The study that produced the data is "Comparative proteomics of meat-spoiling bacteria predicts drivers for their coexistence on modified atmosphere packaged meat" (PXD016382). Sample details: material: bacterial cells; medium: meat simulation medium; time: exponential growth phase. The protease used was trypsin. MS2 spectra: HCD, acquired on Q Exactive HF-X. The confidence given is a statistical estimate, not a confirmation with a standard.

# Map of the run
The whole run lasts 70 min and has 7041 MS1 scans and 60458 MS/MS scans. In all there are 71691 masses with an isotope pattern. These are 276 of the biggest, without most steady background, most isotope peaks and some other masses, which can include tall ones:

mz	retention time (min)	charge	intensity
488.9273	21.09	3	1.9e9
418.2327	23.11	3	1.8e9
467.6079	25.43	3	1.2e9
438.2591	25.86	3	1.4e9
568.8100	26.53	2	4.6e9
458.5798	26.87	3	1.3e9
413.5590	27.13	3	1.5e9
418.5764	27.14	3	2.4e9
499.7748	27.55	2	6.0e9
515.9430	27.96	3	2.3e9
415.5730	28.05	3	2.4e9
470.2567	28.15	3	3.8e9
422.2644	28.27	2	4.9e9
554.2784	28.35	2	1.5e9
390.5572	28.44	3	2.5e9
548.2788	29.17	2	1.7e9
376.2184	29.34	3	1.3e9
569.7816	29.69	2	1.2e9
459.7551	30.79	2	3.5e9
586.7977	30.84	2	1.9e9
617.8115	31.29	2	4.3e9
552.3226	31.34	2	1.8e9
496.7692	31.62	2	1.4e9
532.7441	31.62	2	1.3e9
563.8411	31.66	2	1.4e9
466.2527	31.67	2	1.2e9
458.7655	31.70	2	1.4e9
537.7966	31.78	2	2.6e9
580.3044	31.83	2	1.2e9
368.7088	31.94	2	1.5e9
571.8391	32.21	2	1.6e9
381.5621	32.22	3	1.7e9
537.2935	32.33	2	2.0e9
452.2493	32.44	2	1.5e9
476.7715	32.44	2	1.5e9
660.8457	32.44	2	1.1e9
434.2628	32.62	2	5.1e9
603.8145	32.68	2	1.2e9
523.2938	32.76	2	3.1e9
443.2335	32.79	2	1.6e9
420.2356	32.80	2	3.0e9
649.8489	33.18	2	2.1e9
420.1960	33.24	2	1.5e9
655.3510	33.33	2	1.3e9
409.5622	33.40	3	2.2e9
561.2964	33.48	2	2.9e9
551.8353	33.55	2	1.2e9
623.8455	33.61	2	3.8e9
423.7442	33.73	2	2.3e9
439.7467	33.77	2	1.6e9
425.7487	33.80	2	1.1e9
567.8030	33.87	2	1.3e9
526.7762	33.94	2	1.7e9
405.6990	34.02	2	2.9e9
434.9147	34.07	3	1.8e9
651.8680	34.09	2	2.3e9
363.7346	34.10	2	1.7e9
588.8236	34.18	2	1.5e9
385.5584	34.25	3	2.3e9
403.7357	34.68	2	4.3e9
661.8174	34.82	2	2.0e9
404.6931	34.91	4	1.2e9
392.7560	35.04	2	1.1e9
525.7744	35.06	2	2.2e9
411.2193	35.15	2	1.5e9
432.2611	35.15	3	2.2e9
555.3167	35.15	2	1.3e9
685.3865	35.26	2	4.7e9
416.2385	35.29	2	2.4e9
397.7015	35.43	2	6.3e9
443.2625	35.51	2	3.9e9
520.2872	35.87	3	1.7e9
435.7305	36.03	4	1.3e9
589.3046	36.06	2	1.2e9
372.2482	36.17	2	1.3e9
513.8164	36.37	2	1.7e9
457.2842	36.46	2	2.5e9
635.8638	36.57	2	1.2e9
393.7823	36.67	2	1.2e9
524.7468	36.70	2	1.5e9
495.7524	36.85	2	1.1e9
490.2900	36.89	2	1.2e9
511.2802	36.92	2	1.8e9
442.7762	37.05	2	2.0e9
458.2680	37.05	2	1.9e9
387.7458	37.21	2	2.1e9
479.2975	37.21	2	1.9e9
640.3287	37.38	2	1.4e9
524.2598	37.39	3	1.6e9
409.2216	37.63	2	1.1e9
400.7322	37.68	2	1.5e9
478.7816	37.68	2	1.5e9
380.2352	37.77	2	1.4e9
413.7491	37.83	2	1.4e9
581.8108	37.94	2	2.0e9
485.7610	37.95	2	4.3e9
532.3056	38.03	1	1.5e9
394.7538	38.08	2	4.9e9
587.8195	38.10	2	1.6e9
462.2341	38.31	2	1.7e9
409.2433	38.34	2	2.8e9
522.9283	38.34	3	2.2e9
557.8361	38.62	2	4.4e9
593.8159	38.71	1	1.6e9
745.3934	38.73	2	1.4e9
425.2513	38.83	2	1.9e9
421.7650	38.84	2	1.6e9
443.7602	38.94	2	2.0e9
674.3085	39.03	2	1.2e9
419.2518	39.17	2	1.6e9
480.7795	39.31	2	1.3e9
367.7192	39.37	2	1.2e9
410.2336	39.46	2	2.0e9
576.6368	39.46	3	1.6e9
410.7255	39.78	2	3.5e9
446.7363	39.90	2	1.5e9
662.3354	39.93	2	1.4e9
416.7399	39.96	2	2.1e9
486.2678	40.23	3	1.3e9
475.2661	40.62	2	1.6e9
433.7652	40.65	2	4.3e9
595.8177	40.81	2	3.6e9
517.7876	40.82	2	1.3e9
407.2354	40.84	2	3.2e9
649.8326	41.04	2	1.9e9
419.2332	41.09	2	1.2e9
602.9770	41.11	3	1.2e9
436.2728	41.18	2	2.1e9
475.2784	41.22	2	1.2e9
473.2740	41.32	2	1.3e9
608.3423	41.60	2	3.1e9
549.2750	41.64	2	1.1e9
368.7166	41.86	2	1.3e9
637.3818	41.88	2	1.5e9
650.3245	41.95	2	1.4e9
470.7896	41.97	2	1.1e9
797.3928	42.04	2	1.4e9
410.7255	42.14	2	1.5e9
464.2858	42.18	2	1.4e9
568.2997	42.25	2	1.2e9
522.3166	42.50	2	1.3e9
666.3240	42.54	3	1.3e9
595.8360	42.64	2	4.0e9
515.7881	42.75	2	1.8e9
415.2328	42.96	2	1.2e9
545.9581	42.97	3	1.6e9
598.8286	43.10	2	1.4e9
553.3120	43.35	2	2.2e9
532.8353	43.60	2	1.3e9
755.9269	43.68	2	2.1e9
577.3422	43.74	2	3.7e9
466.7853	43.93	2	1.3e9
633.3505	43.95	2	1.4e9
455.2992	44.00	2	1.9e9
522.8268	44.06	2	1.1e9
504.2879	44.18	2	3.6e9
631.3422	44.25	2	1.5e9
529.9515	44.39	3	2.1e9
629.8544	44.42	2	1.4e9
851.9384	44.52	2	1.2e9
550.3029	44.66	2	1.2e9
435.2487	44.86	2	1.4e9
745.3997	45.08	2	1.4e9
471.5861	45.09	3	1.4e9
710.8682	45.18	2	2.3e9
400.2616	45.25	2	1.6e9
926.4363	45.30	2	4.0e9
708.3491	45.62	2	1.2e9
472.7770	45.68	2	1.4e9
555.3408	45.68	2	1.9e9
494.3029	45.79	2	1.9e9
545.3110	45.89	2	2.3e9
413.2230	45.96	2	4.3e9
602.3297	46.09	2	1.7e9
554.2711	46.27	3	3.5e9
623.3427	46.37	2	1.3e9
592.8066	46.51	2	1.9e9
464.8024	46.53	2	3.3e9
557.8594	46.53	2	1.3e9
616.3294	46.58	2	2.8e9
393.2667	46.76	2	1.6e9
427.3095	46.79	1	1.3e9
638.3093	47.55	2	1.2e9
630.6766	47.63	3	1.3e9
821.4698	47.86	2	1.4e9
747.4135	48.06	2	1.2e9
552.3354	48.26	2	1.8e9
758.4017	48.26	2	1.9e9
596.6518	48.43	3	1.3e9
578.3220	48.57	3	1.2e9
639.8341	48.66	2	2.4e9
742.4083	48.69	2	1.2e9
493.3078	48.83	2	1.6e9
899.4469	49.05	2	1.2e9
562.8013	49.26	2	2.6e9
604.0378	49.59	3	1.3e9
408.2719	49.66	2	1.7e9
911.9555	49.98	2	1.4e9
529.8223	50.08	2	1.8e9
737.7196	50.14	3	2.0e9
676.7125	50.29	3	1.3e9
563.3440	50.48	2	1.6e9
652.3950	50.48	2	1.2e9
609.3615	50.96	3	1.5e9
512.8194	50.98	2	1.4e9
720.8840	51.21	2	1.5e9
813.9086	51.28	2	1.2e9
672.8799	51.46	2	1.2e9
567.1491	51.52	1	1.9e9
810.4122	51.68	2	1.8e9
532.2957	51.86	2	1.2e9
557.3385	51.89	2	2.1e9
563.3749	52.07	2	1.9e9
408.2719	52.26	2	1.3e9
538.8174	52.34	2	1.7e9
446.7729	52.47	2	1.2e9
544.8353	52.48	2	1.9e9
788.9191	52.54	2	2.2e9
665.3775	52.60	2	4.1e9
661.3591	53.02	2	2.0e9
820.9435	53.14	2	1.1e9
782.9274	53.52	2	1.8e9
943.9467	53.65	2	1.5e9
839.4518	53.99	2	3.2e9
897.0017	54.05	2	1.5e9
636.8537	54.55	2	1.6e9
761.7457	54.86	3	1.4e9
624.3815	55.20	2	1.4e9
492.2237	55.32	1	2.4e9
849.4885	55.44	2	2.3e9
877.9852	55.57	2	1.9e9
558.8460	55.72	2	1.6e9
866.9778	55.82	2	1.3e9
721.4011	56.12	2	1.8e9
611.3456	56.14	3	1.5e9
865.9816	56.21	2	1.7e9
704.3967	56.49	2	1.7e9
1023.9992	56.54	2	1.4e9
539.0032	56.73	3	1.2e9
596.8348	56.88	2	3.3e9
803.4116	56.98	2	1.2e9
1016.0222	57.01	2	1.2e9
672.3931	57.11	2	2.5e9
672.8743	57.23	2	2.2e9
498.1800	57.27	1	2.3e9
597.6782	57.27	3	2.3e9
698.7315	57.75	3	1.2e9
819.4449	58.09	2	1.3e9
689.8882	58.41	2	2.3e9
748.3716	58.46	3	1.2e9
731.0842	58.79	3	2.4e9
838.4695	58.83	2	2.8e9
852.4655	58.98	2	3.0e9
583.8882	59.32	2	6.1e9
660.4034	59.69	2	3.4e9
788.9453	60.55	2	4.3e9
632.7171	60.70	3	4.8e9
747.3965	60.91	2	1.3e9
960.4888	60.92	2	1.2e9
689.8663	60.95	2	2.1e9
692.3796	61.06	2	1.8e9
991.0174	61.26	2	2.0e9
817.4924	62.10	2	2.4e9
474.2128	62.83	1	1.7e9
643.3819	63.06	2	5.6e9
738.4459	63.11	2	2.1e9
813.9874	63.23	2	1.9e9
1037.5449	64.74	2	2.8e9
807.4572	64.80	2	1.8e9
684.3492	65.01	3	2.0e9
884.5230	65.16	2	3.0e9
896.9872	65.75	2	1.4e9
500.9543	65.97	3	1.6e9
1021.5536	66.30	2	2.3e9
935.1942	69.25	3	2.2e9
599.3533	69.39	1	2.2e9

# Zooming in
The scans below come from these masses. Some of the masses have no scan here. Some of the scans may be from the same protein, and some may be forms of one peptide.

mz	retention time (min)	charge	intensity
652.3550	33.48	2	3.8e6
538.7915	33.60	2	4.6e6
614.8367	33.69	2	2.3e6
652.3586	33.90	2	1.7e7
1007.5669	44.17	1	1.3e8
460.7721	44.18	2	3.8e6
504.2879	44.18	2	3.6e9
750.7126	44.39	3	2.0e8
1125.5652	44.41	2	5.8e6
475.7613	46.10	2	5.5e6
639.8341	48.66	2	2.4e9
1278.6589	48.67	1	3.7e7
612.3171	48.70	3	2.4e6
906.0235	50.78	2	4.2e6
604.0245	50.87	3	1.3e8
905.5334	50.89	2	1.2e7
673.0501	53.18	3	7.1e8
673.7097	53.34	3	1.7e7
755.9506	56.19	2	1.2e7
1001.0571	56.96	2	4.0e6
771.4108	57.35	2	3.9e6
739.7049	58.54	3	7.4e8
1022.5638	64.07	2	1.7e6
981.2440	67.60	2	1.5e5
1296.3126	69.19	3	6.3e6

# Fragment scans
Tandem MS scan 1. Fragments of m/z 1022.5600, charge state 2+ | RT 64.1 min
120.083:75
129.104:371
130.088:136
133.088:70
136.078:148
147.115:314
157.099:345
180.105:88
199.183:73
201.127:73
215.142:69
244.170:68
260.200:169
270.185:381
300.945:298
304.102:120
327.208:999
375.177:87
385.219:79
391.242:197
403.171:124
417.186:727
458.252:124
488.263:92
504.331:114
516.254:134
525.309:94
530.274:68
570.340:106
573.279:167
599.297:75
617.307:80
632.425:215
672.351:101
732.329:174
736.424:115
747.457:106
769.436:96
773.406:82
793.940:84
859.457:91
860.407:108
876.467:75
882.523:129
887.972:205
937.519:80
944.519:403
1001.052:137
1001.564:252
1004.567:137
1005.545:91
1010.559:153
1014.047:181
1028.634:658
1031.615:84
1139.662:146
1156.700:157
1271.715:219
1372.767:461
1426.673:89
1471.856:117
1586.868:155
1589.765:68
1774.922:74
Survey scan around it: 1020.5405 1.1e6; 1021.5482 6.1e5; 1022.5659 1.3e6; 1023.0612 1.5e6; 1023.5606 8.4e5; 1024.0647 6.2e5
Candidate: (carb)-IIGMDVTDQPALDKLMIK (probable)
Matched peaks:
147.115  y1
260.200  y2
391.242  y3
504.331  y4
632.425  y5
747.457  y6
1028.634  y9
1156.700  y10
1271.715  y11
1372.767  y12
1471.856  y13
736.424  y13(2+)
1586.868  y14
793.940  y14(2+)
859.457  y15(2+)
1774.922  y16
887.972  y16(2+)
944.519  y17(2+)
157.099  b1
270.185  b2
327.208  b3
458.252  b4
573.279  b5
672.351  b6
773.406  b7
130.088  y1-NH3
1139.662  y10-NH3
570.340  y10-NH3(2+)
129.104  a1
1014.047  p-NH3(2+)
201.127  internal VT
304.102  internal GMD
403.171  internal GMDV
417.186  internal IGMD
488.263  internal DKLM
525.309  internal PALDK

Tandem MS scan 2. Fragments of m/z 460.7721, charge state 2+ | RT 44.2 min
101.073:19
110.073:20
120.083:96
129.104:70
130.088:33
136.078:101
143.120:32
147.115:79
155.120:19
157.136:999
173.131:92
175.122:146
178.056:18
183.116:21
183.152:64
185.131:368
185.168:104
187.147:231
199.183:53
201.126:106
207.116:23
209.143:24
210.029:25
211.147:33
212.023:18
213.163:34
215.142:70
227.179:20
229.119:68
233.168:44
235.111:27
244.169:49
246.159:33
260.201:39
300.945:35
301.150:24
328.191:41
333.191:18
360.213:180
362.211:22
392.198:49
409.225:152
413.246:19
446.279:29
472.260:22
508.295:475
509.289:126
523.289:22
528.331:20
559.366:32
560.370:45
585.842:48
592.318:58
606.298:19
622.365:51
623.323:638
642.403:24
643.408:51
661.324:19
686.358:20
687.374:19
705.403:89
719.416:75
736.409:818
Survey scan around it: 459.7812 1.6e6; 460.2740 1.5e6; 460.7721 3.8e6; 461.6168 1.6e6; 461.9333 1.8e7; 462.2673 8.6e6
Candidate: AIIDVYAR (confident)
Matched peaks:
175.122  y1
246.159  y2
409.225  y3
508.295  y4
623.323  y5
736.409  y6
185.131  b2
413.246  b4
392.198  y3-NH3
606.298  y5-NH3
157.136  a2
199.183  internal II-CO
201.126  internal ID-CO
207.116  internal YA-CO
227.179  internal II
229.119  internal ID
235.111  internal YA
328.191  internal IDV
136.078  immonium Y

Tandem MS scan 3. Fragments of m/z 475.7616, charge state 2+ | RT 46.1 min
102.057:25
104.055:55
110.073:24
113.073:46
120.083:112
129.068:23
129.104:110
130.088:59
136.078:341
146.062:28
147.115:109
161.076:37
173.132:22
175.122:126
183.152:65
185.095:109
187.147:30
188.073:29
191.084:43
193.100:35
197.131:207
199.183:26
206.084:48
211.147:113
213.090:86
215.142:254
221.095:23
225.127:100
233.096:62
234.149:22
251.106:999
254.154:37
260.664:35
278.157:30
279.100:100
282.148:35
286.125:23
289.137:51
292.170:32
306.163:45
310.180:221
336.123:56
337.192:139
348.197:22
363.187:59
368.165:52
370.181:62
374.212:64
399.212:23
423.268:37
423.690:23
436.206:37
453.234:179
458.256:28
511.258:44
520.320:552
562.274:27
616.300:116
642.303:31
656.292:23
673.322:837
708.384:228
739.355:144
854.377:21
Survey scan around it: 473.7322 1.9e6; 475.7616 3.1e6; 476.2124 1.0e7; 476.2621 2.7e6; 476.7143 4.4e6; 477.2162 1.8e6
Candidate: ELGMPLYK (confident)
Matched peaks:
147.115  y1
310.180  y2
423.268  y3
520.320  y4
260.664  y4(2+)
708.384  y6
129.104  y1-H2O
130.088  y1-NH3
292.170  y2-H2O
225.127  b2-H2O
282.148  b3-H2O
102.057  a1
215.142  a2
286.125  internal GMP
374.212  internal PLY
399.212  internal LGMP
104.055  immonium M
136.078  immonium Y

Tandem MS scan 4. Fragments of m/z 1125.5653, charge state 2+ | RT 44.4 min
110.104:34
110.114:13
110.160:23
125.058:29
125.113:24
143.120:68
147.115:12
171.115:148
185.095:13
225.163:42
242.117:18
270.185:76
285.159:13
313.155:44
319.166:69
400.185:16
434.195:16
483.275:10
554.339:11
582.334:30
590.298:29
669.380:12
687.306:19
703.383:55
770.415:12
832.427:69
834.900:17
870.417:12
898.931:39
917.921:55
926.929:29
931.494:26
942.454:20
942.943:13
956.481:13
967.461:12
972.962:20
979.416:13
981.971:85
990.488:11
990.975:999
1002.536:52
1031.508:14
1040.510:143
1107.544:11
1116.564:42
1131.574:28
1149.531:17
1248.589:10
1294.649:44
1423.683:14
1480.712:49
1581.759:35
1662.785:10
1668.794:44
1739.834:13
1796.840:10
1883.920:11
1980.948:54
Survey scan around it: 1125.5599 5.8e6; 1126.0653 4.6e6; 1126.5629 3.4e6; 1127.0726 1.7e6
Candidate: GIVPSGASTGEYEAVELRDGDK (confident)
Matched peaks:
147.115  y1
319.166  y3
434.195  y4
590.298  y5
703.383  y6
832.427  y7
931.494  y8
1002.536  y9
1131.574  y10
1294.649  y11
1423.683  y12
1480.712  y13
1581.759  y14
1668.794  y15
834.900  y15(2+)
1739.834  y16
870.417  y16(2+)
1796.840  y17
898.931  y17(2+)
942.454  y18(2+)
1980.948  y19
990.975  y19(2+)
1040.510  y20(2+)
171.115  b2
270.185  b3
582.334  b7
770.415  b9
956.481  b11
1248.589  b13
981.971  y19-H2O(2+)
1031.508  y20-H2O(2+)
143.120  a2
554.339  a7
1116.564  p-H2O(2+)
185.095  internal PS
242.117  internal PSG
313.155  internal PSGA
400.185  internal PSGAS

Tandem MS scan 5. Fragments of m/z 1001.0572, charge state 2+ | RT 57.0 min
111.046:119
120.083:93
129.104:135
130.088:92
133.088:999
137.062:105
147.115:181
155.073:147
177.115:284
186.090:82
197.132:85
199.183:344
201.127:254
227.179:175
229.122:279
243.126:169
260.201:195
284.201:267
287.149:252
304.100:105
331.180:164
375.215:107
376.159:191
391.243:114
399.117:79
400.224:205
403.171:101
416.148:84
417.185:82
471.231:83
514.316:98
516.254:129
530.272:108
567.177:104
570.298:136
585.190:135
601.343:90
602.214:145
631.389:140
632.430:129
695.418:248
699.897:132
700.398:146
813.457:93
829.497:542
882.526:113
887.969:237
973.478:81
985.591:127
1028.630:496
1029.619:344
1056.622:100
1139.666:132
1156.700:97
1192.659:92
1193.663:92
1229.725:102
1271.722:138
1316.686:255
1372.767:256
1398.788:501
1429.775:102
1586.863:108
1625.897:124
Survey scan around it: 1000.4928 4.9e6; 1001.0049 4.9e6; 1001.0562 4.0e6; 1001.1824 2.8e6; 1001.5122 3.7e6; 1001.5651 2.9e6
Against scan 1, the neutral mass is about 43.01 Da lighter. The peaks in common include scan 1's y3, y5, y9, y10, y11, y12, y14 and y16(2+). Shifted by that mass: that scan's b2 to 227.179, b3 to 284.201, b5 to 530.272.
Candidate: IIGMDVTDQPALDKLMIK (confident)
Matched peaks:
147.115  y1
260.201  y2
391.243  y3
632.430  y5
1028.630  y9
1156.700  y10
1271.722  y11
1372.767  y12
1586.863  y14
887.969  y16(2+)
227.179  b2
284.201  b3
530.272  b5
973.478  b9
129.104  y1-H2O
130.088  y1-NH3
1139.666  y10-NH3
199.183  a2
304.100  internal GMD
403.171  internal GMDV
417.185  internal IGMD
Further peaks fit a co-eluting peptide: ANDDGEPSGTAGVPMLEVLK (2+, m/z 1000.50): b2 186.090, b4 416.148, b6 602.214, y7 829.497, y9 985.591, y10 1056.622, y14 1398.788

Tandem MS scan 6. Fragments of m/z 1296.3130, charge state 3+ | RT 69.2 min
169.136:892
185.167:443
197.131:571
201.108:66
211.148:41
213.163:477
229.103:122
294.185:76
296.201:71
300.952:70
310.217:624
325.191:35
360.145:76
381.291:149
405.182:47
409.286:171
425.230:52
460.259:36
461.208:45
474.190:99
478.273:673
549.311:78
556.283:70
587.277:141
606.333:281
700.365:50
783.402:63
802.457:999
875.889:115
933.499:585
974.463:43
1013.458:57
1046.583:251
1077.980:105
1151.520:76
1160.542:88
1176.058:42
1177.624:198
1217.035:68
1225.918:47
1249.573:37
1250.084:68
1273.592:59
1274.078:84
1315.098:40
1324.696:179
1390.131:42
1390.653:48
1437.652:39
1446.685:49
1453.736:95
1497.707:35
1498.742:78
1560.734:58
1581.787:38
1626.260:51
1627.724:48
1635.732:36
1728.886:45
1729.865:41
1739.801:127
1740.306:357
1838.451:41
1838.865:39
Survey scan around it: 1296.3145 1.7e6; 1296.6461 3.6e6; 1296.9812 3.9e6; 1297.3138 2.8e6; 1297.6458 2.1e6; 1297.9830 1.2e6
Candidate: VLPVPMMNIIN(-nh3)GGSHADNSIDFQEFMIMPVGAPSFK (unlikely) / VLPVPMMNIINGGSHADN(-nh3)SIDFQEFMIMPVGAPSFK (unlikely)
The peaks do not settle the modification site.
Matched peaks, taking the likeliest candidate:
294.185  y2
478.273  y4
549.311  y5
606.333  y6
802.457  y8
933.499  y9
1046.583  y10
1177.624  y11
1324.696  y12
1453.736  y13
1728.886  y15
1446.685  y27(2+)
213.163  b2
310.217  b3
409.286  b4
1729.865  b17
460.259  y4-H2O
185.167  a2
381.291  a4
169.136  internal PV-CO
197.131  internal PV
201.108  internal PM-CO
211.148  internal LP
229.103  internal PM
325.191  internal PVGA
360.145  internal PMM
405.182  internal FQE
425.230  internal PVPM
474.190  internal PMMN
587.277  internal PMMNI
700.365  internal PMMNII

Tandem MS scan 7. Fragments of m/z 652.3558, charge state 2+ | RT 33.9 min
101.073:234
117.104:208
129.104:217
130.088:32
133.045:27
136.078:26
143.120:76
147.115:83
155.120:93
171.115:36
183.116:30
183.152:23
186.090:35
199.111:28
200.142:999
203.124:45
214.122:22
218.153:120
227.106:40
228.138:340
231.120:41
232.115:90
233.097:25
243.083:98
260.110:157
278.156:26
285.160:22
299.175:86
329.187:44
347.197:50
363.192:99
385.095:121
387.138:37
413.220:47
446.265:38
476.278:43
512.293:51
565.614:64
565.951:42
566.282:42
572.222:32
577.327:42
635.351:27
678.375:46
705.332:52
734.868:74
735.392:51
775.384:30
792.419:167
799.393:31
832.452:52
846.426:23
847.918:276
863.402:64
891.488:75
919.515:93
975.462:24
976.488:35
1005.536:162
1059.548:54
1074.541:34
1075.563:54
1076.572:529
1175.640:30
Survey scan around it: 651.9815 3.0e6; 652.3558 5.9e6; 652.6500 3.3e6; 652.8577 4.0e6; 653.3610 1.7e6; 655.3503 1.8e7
Candidate: (cam)-AVANVNTTISEK (likely)
Matched peaks:
147.115  y1
363.192  y3
476.278  y4
577.327  y5
678.375  y6
792.419  y7
891.488  y8
1005.536  y9
1076.572  y10
1175.640  y11
228.138  b2
299.175  b3
413.220  b4
512.293  b5
129.104  y1-H2O
130.088  y1-NH3
1059.548  y10-NH3
101.073  a1
200.142  a2
143.120  internal VA-CO
171.115  internal VA
186.090  internal AN
214.122  internal NV
285.160  internal VAN

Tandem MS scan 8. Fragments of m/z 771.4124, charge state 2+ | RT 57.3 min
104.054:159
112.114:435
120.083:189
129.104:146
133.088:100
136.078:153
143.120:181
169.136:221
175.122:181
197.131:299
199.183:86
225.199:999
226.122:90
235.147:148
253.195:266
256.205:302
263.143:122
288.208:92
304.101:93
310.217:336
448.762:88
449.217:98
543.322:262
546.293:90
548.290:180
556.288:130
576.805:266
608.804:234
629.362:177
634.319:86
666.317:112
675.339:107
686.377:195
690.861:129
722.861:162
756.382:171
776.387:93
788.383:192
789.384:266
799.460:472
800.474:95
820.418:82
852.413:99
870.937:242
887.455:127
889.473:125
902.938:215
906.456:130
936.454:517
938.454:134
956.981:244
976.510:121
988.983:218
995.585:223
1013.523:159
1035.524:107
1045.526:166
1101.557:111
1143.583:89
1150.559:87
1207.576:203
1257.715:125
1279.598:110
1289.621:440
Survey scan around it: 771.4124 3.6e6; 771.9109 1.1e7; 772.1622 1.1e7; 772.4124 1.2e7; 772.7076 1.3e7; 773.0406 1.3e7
Candidate: (+26)-IIGMDVTDQPALDK (likely)
Matched peaks:
543.322  y5
887.455  y8
1101.557  y10
1289.621  y12
253.195  b2
310.217  b3
556.288  b5
129.104  y1-H2O
1150.559  b11-NH3
112.114  a1
225.199  a2
304.101  internal GMD
104.054  immonium M

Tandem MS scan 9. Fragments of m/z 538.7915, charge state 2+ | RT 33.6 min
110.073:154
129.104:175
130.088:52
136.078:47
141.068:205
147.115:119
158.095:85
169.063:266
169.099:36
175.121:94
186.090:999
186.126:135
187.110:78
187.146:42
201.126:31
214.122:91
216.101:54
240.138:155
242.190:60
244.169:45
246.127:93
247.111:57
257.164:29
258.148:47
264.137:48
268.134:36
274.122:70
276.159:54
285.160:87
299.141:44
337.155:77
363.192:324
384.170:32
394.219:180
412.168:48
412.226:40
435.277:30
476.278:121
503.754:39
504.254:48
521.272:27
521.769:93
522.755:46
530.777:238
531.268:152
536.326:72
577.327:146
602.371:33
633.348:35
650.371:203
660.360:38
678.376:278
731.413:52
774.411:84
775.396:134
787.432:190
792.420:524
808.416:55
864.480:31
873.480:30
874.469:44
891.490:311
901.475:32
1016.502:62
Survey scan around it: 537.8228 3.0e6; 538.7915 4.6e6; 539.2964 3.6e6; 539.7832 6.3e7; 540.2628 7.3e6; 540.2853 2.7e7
Candidate: ANVNTTISEK (confident)
Matched peaks:
147.115  y1
276.159  y2
363.192  y3
476.278  y4
577.327  y5
678.376  y6
792.420  y7
891.490  y8
186.090  b2
285.160  b3
129.104  y1-H2O
130.088  y1-NH3
258.148  y2-H2O
660.360  y6-H2O
774.411  y7-H2O
775.396  y7-NH3
873.480  y8-H2O
874.469  y8-NH3
169.063  b2-NH3
268.134  b3-NH3
158.095  a2
257.164  a3
186.126  internal NV-CO
201.126  internal IS
214.122  internal NV
216.101  internal NT

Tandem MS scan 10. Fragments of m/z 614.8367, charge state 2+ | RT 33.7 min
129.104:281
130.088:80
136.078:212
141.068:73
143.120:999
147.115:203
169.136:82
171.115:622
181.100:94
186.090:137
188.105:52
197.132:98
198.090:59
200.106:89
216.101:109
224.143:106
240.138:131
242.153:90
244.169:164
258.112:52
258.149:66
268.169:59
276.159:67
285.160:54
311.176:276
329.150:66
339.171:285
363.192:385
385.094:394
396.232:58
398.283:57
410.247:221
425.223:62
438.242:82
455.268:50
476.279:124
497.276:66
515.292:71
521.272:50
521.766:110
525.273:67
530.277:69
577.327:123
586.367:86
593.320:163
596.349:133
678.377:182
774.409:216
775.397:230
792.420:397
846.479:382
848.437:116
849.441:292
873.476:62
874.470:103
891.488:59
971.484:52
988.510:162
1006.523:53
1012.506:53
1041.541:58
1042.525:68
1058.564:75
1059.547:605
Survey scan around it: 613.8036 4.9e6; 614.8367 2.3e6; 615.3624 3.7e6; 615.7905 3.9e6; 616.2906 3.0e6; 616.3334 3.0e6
Candidate: no peptide assigned

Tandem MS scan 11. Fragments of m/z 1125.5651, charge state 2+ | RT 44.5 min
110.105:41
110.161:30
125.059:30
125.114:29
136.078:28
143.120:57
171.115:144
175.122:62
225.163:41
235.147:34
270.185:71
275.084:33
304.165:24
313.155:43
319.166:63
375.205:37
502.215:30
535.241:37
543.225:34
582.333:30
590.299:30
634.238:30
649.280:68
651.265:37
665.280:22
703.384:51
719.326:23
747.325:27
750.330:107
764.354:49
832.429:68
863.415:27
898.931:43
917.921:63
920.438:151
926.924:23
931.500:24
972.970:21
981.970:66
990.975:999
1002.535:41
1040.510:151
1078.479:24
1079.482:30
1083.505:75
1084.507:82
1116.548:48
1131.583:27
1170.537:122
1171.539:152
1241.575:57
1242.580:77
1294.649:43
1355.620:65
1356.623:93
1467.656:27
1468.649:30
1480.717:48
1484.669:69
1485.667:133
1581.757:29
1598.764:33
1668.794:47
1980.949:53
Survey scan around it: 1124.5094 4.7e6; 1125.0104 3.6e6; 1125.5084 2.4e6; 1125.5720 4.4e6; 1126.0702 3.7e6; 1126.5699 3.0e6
The same precursor as scan 4 and at about the same time. Recurring here: that scan's y11, y13, y14, y15, y17(2+), y19, y19(2+) and y20(2+).
Candidate: GIVPSGASTGEYEAVELRDGDK (confident)
Matched peaks:
319.166  y3
590.299  y5
703.384  y6
832.429  y7
931.500  y8
1002.535  y9
1131.583  y10
1294.649  y11
1480.717  y13
1581.757  y14
1668.794  y15
898.931  y17(2+)
1980.949  y19
990.975  y19(2+)
1040.510  y20(2+)
171.115  b2
270.185  b3
582.333  b7
981.970  y19-H2O(2+)
143.120  a2
313.155  internal PSGA
136.078  immonium Y

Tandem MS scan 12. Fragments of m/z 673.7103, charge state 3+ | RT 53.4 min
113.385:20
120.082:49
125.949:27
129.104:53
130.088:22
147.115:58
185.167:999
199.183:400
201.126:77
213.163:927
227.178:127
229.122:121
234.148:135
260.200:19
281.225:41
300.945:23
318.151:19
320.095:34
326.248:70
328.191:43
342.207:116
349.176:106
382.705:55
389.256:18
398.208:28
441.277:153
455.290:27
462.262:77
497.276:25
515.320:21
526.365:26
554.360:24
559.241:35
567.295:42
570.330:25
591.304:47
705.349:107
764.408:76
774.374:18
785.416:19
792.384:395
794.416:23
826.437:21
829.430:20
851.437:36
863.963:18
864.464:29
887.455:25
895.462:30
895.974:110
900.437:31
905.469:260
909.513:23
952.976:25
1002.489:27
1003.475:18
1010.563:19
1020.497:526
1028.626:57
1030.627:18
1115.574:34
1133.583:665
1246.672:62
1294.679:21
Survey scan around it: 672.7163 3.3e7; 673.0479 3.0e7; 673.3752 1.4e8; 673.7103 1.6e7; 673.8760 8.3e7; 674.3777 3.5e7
Candidate: no reliable match

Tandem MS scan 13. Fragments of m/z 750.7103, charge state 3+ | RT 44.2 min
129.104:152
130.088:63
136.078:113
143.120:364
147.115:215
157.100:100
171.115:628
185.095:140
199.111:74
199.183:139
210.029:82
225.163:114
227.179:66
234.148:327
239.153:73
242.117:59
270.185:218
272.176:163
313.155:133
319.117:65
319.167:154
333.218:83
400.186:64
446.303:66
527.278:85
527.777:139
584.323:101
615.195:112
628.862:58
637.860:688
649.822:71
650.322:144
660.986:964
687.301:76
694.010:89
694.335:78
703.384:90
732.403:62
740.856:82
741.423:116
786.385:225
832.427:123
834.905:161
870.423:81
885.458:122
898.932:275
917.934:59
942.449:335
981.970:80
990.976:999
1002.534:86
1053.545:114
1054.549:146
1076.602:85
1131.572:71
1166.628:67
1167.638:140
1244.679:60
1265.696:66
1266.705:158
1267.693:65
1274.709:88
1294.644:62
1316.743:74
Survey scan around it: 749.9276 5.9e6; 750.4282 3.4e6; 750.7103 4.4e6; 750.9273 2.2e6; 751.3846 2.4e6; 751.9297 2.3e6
The same neutral mass as scan 11, in a different charge state and at about the same time. The peaks in common include scan 11's y3, y6, y7, y9, y10, y11, y17(2+) and y19(2+).
Candidate: GIVPSGASTGEYEAVELRDGDK (confident)
Matched peaks:
147.115  y1
319.167  y3
703.384  y6
832.427  y7
1002.534  y9
1131.572  y10
1294.644  y11
740.856  y13(2+)
834.905  y15(2+)
870.423  y16(2+)
898.932  y17(2+)
942.449  y18(2+)
990.976  y19(2+)
660.986  y19(3+)
694.010  y20(3+)
171.115  b2
270.185  b3
129.104  y1-H2O
130.088  y1-NH3
981.970  y19-H2O(2+)
143.120  a2
157.100  internal PS-CO
185.095  internal PS
242.117  internal PSG
313.155  internal PSGA
400.186  internal PSGAS
136.078  immonium Y
Further peaks fit a co-eluting peptide: VRPNGESLAELVSK (2+, m/z 749.93): y2 234.148, y3 333.218, y4 446.303, b10 1053.545, b11 1166.628, b12 1265.696

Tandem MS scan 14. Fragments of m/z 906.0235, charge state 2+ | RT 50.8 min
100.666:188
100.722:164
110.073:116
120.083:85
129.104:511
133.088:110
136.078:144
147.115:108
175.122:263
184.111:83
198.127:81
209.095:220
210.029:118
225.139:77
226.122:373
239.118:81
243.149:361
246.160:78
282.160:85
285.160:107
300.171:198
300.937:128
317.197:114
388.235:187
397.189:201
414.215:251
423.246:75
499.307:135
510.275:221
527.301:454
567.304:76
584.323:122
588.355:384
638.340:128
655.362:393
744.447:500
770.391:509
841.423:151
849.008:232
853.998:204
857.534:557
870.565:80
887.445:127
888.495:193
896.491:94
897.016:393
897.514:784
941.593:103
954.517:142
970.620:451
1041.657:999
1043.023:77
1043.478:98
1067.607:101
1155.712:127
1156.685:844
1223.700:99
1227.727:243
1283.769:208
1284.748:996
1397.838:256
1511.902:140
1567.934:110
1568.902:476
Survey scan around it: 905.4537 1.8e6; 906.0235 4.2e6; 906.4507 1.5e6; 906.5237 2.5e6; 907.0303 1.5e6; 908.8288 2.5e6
Candidate: NKGNLGAN(deam)AILGVSIAAAR (confident)
Matched peaks:
175.122  y1
246.160  y2
317.197  y3
388.235  y4
588.355  y6
744.447  y8
857.534  y9
970.620  y10
1041.657  y11
1156.685  y12
1227.727  y13
1284.748  y14
1397.838  y15
1568.902  y17
849.008  y18(2+)
243.149  b2
300.171  b3
414.215  b4
527.301  b5
584.323  b6
655.362  b7
770.391  b8
841.423  b9
954.517  b10
1067.607  b11
1223.700  b13
225.139  b2-H2O
226.122  b2-NH3
282.160  b3-H2O
397.189  b4-NH3
510.275  b5-NH3
638.340  b7-NH3
499.307  a5
897.016  p-H2O(2+)
897.514  p-NH3(2+)
285.160  internal GNL

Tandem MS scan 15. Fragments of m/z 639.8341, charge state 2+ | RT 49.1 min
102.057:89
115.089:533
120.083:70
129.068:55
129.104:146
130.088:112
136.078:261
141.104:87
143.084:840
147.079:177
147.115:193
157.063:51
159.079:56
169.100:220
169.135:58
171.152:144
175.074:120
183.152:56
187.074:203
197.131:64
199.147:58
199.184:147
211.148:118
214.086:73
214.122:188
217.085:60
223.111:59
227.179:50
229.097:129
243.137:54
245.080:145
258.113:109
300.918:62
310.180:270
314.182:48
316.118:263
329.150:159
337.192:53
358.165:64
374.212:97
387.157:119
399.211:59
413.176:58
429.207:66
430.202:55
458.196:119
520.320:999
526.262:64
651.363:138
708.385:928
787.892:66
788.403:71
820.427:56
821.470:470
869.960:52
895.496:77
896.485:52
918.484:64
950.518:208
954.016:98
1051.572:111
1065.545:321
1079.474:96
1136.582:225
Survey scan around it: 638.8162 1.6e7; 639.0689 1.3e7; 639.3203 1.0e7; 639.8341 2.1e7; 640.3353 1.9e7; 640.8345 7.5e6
Relative to scan 3, this peptide measures about 328.15 Da heavier. The peaks in common include scan 3's y1, y2, y4 and y6.
Candidate: AAADELGMPLYK (confident)
Matched peaks:
147.115  y1
310.180  y2
520.320  y4
651.363  y5
708.385  y6
821.470  y7
950.518  y8
1065.545  y9
1136.582  y10
143.084  b2
214.122  b3
329.150  b4
458.196  b5
129.104  y1-H2O
130.088  y1-NH3
115.089  a2
430.202  a5
159.079  internal AD-CO
183.152  internal PL-CO
187.074  internal AD
211.148  internal PL
217.085  internal DE-CO
243.137  internal EL
245.080  internal DE
258.113  internal AAD
316.118  internal ADE
358.165  internal DEL
374.212  internal PLY
387.157  internal AADE
399.211  internal LGMP
429.207  internal ADEL
102.057  immonium E
136.078  immonium Y

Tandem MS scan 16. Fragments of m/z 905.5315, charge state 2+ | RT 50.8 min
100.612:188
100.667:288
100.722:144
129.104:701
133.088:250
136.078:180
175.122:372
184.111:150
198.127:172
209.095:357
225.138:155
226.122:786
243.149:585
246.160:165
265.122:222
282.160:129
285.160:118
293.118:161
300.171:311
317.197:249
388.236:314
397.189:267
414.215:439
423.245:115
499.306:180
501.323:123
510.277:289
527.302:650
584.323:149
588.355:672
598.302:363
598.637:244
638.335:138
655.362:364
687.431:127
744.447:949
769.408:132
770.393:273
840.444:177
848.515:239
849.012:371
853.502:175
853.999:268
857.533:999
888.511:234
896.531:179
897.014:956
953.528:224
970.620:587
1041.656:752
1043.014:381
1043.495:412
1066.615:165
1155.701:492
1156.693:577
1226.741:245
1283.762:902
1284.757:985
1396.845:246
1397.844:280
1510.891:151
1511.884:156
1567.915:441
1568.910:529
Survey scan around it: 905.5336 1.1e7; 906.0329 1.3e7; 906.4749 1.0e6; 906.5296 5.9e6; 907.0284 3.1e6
Compared with scan 14, the neutral mass is about 0.98 Da lighter. Shared peaks include scan 14's y2, y3, y4, y6, y8, y9, y10 and y11. Shifted by that mass: that scan's b8 to 769.408, b9 to 840.444, b10 to 953.528, b11 to 1066.615, y12 to 1155.701.
Candidate: NKGNLGANAILGVSIAAAR (confident)
Matched peaks:
175.122  y1
246.160  y2
317.197  y3
388.236  y4
501.323  y5
588.355  y6
687.431  y7
744.447  y8
857.533  y9
970.620  y10
1041.656  y11
1155.701  y12
1226.741  y13
1283.762  y14
1396.845  y15
1510.891  y16
1567.915  y17
848.515  y18(2+)
243.149  b2
300.171  b3
414.215  b4
527.302  b5
584.323  b6
655.362  b7
769.408  b8
840.444  b9
953.528  b10
1066.615  b11
225.138  b2-H2O
226.122  b2-NH3
282.160  b3-H2O
397.189  b4-NH3
510.277  b5-NH3
638.335  b7-NH3
499.306  a5
896.531  p-H2O(2+)
897.014  p-NH3(2+)
285.160  internal GNL
849.012  y18(2+) M+1
1284.757  y14 M+1
1397.844  y15 M+1
1511.884  y16 M+1
1568.910  y17 M+1

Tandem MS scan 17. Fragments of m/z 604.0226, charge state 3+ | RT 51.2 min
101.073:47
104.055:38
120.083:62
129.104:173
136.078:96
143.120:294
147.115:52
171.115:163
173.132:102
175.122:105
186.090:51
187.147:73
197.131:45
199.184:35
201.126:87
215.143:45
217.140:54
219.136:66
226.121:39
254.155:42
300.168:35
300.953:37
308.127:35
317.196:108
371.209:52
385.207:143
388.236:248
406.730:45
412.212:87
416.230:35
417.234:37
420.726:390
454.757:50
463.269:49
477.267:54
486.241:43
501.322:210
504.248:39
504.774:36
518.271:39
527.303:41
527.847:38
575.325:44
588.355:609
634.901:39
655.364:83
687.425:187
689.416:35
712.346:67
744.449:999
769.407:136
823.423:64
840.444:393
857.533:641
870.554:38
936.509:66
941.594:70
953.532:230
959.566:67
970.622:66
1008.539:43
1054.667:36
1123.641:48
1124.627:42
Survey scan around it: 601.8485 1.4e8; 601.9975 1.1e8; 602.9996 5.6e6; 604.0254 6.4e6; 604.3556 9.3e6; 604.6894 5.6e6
The same neutral mass as scan 16, in a different charge state and at about the same time. Recurring here: that scan's y3, y4, y5, y6, y7, y8, y9 and y10.
Candidate: NKGNLGANAILGVSIAAAR (confident)
Matched peaks:
175.122  y1
317.196  y3
388.236  y4
501.322  y5
588.355  y6
687.425  y7
744.449  y8
857.533  y9
970.622  y10
300.168  b3
527.303  b5
655.364  b7
769.407  b8
385.207  b8(2+)
840.444  b9
420.726  b9(2+)
953.532  b10
477.267  b10(2+)
1123.641  b12
371.209  y4-NH3
226.121  b2-NH3
823.423  b9-NH3
412.212  b9-NH3(2+)
936.509  b10-NH3
143.120  internal LG-CO
171.115  internal LG
173.132  internal SI-CO
186.090  internal AN
201.126  internal SI

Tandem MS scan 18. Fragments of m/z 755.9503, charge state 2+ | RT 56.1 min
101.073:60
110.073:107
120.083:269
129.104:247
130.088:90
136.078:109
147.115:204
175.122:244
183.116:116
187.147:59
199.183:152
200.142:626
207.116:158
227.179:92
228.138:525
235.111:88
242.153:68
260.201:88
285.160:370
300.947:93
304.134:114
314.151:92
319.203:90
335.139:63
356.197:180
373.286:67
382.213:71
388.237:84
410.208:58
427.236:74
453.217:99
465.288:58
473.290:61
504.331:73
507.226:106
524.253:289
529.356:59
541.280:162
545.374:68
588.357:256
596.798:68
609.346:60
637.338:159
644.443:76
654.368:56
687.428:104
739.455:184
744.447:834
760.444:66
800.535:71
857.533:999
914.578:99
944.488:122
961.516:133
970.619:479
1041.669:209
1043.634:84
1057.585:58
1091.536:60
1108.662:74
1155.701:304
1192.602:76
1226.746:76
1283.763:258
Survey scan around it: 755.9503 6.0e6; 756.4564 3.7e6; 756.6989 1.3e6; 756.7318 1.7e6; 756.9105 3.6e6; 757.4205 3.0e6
Against scan 17, this peptide measures about 299.16 Da lighter. The peaks in common include that scan's y1, y4, y6, y7, y8, y9 and y10. Shifted by that mass: that scan's b5 to 228.138 (b2 here), b7 to 356.197 (b4 here), b9 to 541.280 (b6 here), b10 to 654.368 (b7 here).
Candidate: NLGANAILGVSIAAAR (confident)
Matched peaks:
175.122  y1
388.237  y4
588.357  y6
687.428  y7
744.447  y8
857.533  y9
970.619  y10
1155.701  y12
1226.746  y13
1283.763  y14
228.138  b2
285.160  b3
356.197  b4
541.280  b6
654.368  b7
453.217  b5-NH3
524.253  b6-NH3
637.338  b7-NH3
200.142  a2
199.183  internal IL-CO
227.179  internal IL
242.153  internal LGA
314.151  internal GANA

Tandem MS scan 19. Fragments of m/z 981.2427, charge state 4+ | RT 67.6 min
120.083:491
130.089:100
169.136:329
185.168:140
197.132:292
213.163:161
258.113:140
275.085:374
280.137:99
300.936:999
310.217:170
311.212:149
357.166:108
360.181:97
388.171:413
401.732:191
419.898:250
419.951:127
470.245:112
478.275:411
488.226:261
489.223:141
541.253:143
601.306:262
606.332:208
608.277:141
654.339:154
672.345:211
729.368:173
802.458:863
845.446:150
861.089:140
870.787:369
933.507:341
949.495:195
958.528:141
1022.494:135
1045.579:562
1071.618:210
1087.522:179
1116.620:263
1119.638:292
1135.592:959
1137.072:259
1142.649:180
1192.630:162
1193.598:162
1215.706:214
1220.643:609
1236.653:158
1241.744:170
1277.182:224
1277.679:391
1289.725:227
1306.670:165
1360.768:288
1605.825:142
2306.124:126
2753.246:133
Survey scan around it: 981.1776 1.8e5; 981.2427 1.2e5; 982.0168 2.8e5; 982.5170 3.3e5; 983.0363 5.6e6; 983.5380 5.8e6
Candidate: VLPVPMMNIINGGSHADNSIDFQEFMIM(ox)PVGAPSFK picked at isotope +2 (unlikely) / VLPVPMMNIIN(deam)GGSHADNSIDFQEFMIM(ox)PVGAPSFK picked at isotope +1 (unlikely) / VLPVPMMNIINGGSHADNSIDFQEFM(ox)IMPVGAPSFK picked at isotope +2 (unlikely)
Matched peaks, taking the likeliest candidate:
478.275  y4
606.332  y6
802.458  y8
401.732  y8(2+)
949.495  y9
1087.522  y19(2+)
213.163  b2
310.217  b3
130.089  y1-NH3
2306.124  b22-NH3
185.168  a2
120.083  immonium F

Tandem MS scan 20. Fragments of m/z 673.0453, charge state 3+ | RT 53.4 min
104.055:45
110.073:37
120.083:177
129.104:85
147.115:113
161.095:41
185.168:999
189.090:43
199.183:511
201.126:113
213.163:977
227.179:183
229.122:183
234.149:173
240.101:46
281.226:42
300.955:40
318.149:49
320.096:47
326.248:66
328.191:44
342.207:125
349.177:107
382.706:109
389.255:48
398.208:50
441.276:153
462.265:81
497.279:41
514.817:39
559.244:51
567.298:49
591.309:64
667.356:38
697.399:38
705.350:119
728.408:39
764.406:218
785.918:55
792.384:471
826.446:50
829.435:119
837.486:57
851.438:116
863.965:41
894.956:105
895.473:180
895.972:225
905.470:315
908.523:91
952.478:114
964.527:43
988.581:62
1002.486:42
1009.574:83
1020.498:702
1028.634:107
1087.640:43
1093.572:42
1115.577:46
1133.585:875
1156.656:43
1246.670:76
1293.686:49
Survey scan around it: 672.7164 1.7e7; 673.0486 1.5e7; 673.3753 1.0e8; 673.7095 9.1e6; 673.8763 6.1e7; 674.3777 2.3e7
Relative to scan 5, this peptide measures about 16.01 Da heavier. Shared peaks include scan 5's b2, y1 and y9. Moved by the same mass, divided by the ion's charge: scan 5's y16(2+) to 895.972.
Candidate: IIGM(ox)DVTDQPALDKLMIK (possible)
Matched peaks:
147.115  y1
1028.634  y9
514.817  y9(2+)
895.972  y16(2+)
227.179  b2
129.104  y1-H2O
863.965  y16-CH4SO(2+)
1093.572  b11-CH4SO
199.183  a2
667.356  p-NH3(3+)
104.055  immonium M
Further peaks fit a co-eluting peptide: VLLDLSNELDSK (2+, m/z 673.38): b2 213.163, y2 234.149, b3 326.248, y3 349.177, b4 441.276, y4 462.265, y5 591.309, y6 705.350, y7 792.384, y8 905.470, y9 1020.498, y10 1133.585, y11 1246.670

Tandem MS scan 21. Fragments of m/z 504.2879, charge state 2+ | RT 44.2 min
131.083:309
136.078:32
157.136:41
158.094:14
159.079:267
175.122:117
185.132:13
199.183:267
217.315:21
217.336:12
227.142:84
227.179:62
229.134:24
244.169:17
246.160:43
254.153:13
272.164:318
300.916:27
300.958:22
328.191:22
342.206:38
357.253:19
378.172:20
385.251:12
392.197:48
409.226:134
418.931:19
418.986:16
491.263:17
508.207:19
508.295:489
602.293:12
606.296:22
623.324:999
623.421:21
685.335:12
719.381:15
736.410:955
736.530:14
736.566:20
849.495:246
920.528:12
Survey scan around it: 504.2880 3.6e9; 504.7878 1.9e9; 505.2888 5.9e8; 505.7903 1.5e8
Against scan 2, this peptide measures about 87.03 Da heavier. Recurring here: that scan's y1, y2, y3, y4, y5 and y6. Moved by the same mass: that scan's b2 to 272.164 (b3 here).
Candidate: SAIIDVYAR (confident)
Matched peaks:
175.122  y1
246.160  y2
409.226  y3
508.295  y4
623.324  y5
736.410  y6
849.495  y7
920.528  y8
159.079  b2
272.164  b3
385.251  b4
158.094  y1-NH3
229.134  y2-NH3
392.197  y3-NH3
491.263  y4-NH3
606.296  y5-NH3
719.381  y6-NH3
254.153  b3-H2O
131.083  a2
244.169  a3
357.253  a4
157.136  internal AI-CO
185.132  internal AI
199.183  internal II-CO
227.179  internal II
328.191  internal IDV
342.206  internal IID
378.172  internal DVY
136.078  immonium Y

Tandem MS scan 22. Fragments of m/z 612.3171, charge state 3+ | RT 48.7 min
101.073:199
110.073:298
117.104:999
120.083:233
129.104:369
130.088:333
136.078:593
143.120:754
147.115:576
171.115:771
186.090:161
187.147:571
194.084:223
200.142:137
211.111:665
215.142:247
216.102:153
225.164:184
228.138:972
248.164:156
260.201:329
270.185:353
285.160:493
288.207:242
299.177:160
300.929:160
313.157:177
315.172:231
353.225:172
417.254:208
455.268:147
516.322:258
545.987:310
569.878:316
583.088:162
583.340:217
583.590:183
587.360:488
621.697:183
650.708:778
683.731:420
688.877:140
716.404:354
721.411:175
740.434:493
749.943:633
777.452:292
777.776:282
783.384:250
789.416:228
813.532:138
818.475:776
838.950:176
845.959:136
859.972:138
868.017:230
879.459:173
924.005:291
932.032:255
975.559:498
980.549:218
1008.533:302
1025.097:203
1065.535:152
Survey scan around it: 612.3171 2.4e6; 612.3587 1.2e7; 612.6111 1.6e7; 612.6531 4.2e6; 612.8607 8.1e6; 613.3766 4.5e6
Against scan 13, this peptide measures about 415.18 Da lighter. Recurring here: that scan's b2 and b3. Moved by the same mass, divided by the ion's charge: scan 13's y6 to 288.207 (y2 here), y7 to 417.254 (y3 here), y9 to 587.360 (y5 here), y10 to 716.404 (y6 here), y19(2+) to 783.384 (y15(2+) here).
Candidate: GIVPSGASTGEYEAVELR (probable)
Matched peaks:
288.207  y2
417.254  y3
516.322  y4
587.360  y5
716.404  y6
1065.535  y9
783.384  y15(2+)
171.115  b2
270.185  b3
143.120  a2
216.102  internal SGA
313.157  internal PSGA
136.078  immonium Y

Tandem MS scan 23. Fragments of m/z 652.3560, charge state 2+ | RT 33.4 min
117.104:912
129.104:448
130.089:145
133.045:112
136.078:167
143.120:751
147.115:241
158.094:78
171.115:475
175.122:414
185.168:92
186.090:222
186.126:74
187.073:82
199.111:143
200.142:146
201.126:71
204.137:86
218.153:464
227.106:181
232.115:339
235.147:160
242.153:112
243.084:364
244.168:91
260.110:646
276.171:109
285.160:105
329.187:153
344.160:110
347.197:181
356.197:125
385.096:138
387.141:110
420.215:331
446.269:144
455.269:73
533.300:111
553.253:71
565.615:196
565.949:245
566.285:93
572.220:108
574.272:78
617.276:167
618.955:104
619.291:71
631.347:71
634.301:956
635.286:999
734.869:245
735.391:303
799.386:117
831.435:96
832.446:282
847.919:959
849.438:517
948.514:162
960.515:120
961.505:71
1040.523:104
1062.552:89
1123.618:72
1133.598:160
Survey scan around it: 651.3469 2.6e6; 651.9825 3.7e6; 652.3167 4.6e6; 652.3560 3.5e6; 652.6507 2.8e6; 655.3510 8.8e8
Candidate: AVANVNTTISE(cam)K (likely)
Matched peaks:
147.115  y1
420.215  y3
533.300  y4
849.438  y7
948.514  y8
1062.552  y9
1133.598  y10
171.115  b2
242.153  b3
356.197  b4
455.269  b5
129.104  y1-H2O
130.089  y1-NH3
831.435  y7-H2O
143.120  a2
285.160  internal VAN

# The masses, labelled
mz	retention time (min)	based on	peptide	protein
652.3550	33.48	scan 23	AVANVNTTISE(cam)K (uncertain)	eno, if the peptide is right
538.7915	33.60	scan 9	ANVNTTISEK	eno
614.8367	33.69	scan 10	not assigned	-
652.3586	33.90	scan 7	(cam)-AVANVNTTISEK (uncertain)	eno, if the peptide is right
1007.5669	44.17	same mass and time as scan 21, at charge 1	SAIIDVYAR	eno
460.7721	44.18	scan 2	AIIDVYAR	eno
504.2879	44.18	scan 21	SAIIDVYAR	eno
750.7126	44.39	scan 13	GIVPSGASTGEYEAVELRDGDK	eno
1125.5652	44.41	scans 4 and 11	GIVPSGASTGEYEAVELRDGDK	eno
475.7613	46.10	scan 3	ELGMPLYK	eno
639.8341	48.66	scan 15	AAADELGMPLYK	eno
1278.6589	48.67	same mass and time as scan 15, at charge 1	AAADELGMPLYK	eno
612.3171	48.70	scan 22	GIVPSGASTGEYEAVELR	eno
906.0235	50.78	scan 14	NKGNLGAN(deam)AILGVSIAAAR	eno
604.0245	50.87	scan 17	NKGNLGANAILGVSIAAAR	eno
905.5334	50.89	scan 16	NKGNLGANAILGVSIAAAR	eno
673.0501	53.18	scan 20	IIGM(ox)DVTDQPALDKLMIK (uncertain)	eno, if the peptide is right
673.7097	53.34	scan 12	not assigned	-
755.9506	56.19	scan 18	NLGANAILGVSIAAAR	eno
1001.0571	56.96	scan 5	IIGMDVTDQPALDKLMIK	eno
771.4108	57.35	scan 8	(+26)-IIGMDVTDQPALDK (uncertain)	eno, if the peptide is right
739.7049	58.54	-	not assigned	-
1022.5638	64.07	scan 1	(carb)-IIGMDVTDQPALDKLMIK	eno
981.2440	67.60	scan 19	VLPVPMMNIINGGSHADNSIDFQEFMIM(ox)PVGAPSFK picked at isotope +2 (only a guess)	eno, if the peptide is right
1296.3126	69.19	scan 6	VLPVPMMNIIN(-nh3)GGSHADNSIDFQEFMIMPVGAPSFK (only a guess)	eno, if the peptide is right

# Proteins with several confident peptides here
- Scans 1, 2, 3, 4, 5, 9, 11, 13, 14, 15, 16, 17, 18, 21 and 22: 10 peptides of Enolase (eno, A0A1D2K5L8). These scans cover residues 2-10, 35-56, 69-96 and 102-132 of its 431 residues. Scans 6, 7, 8, 19, 20 and 23 may belong here too.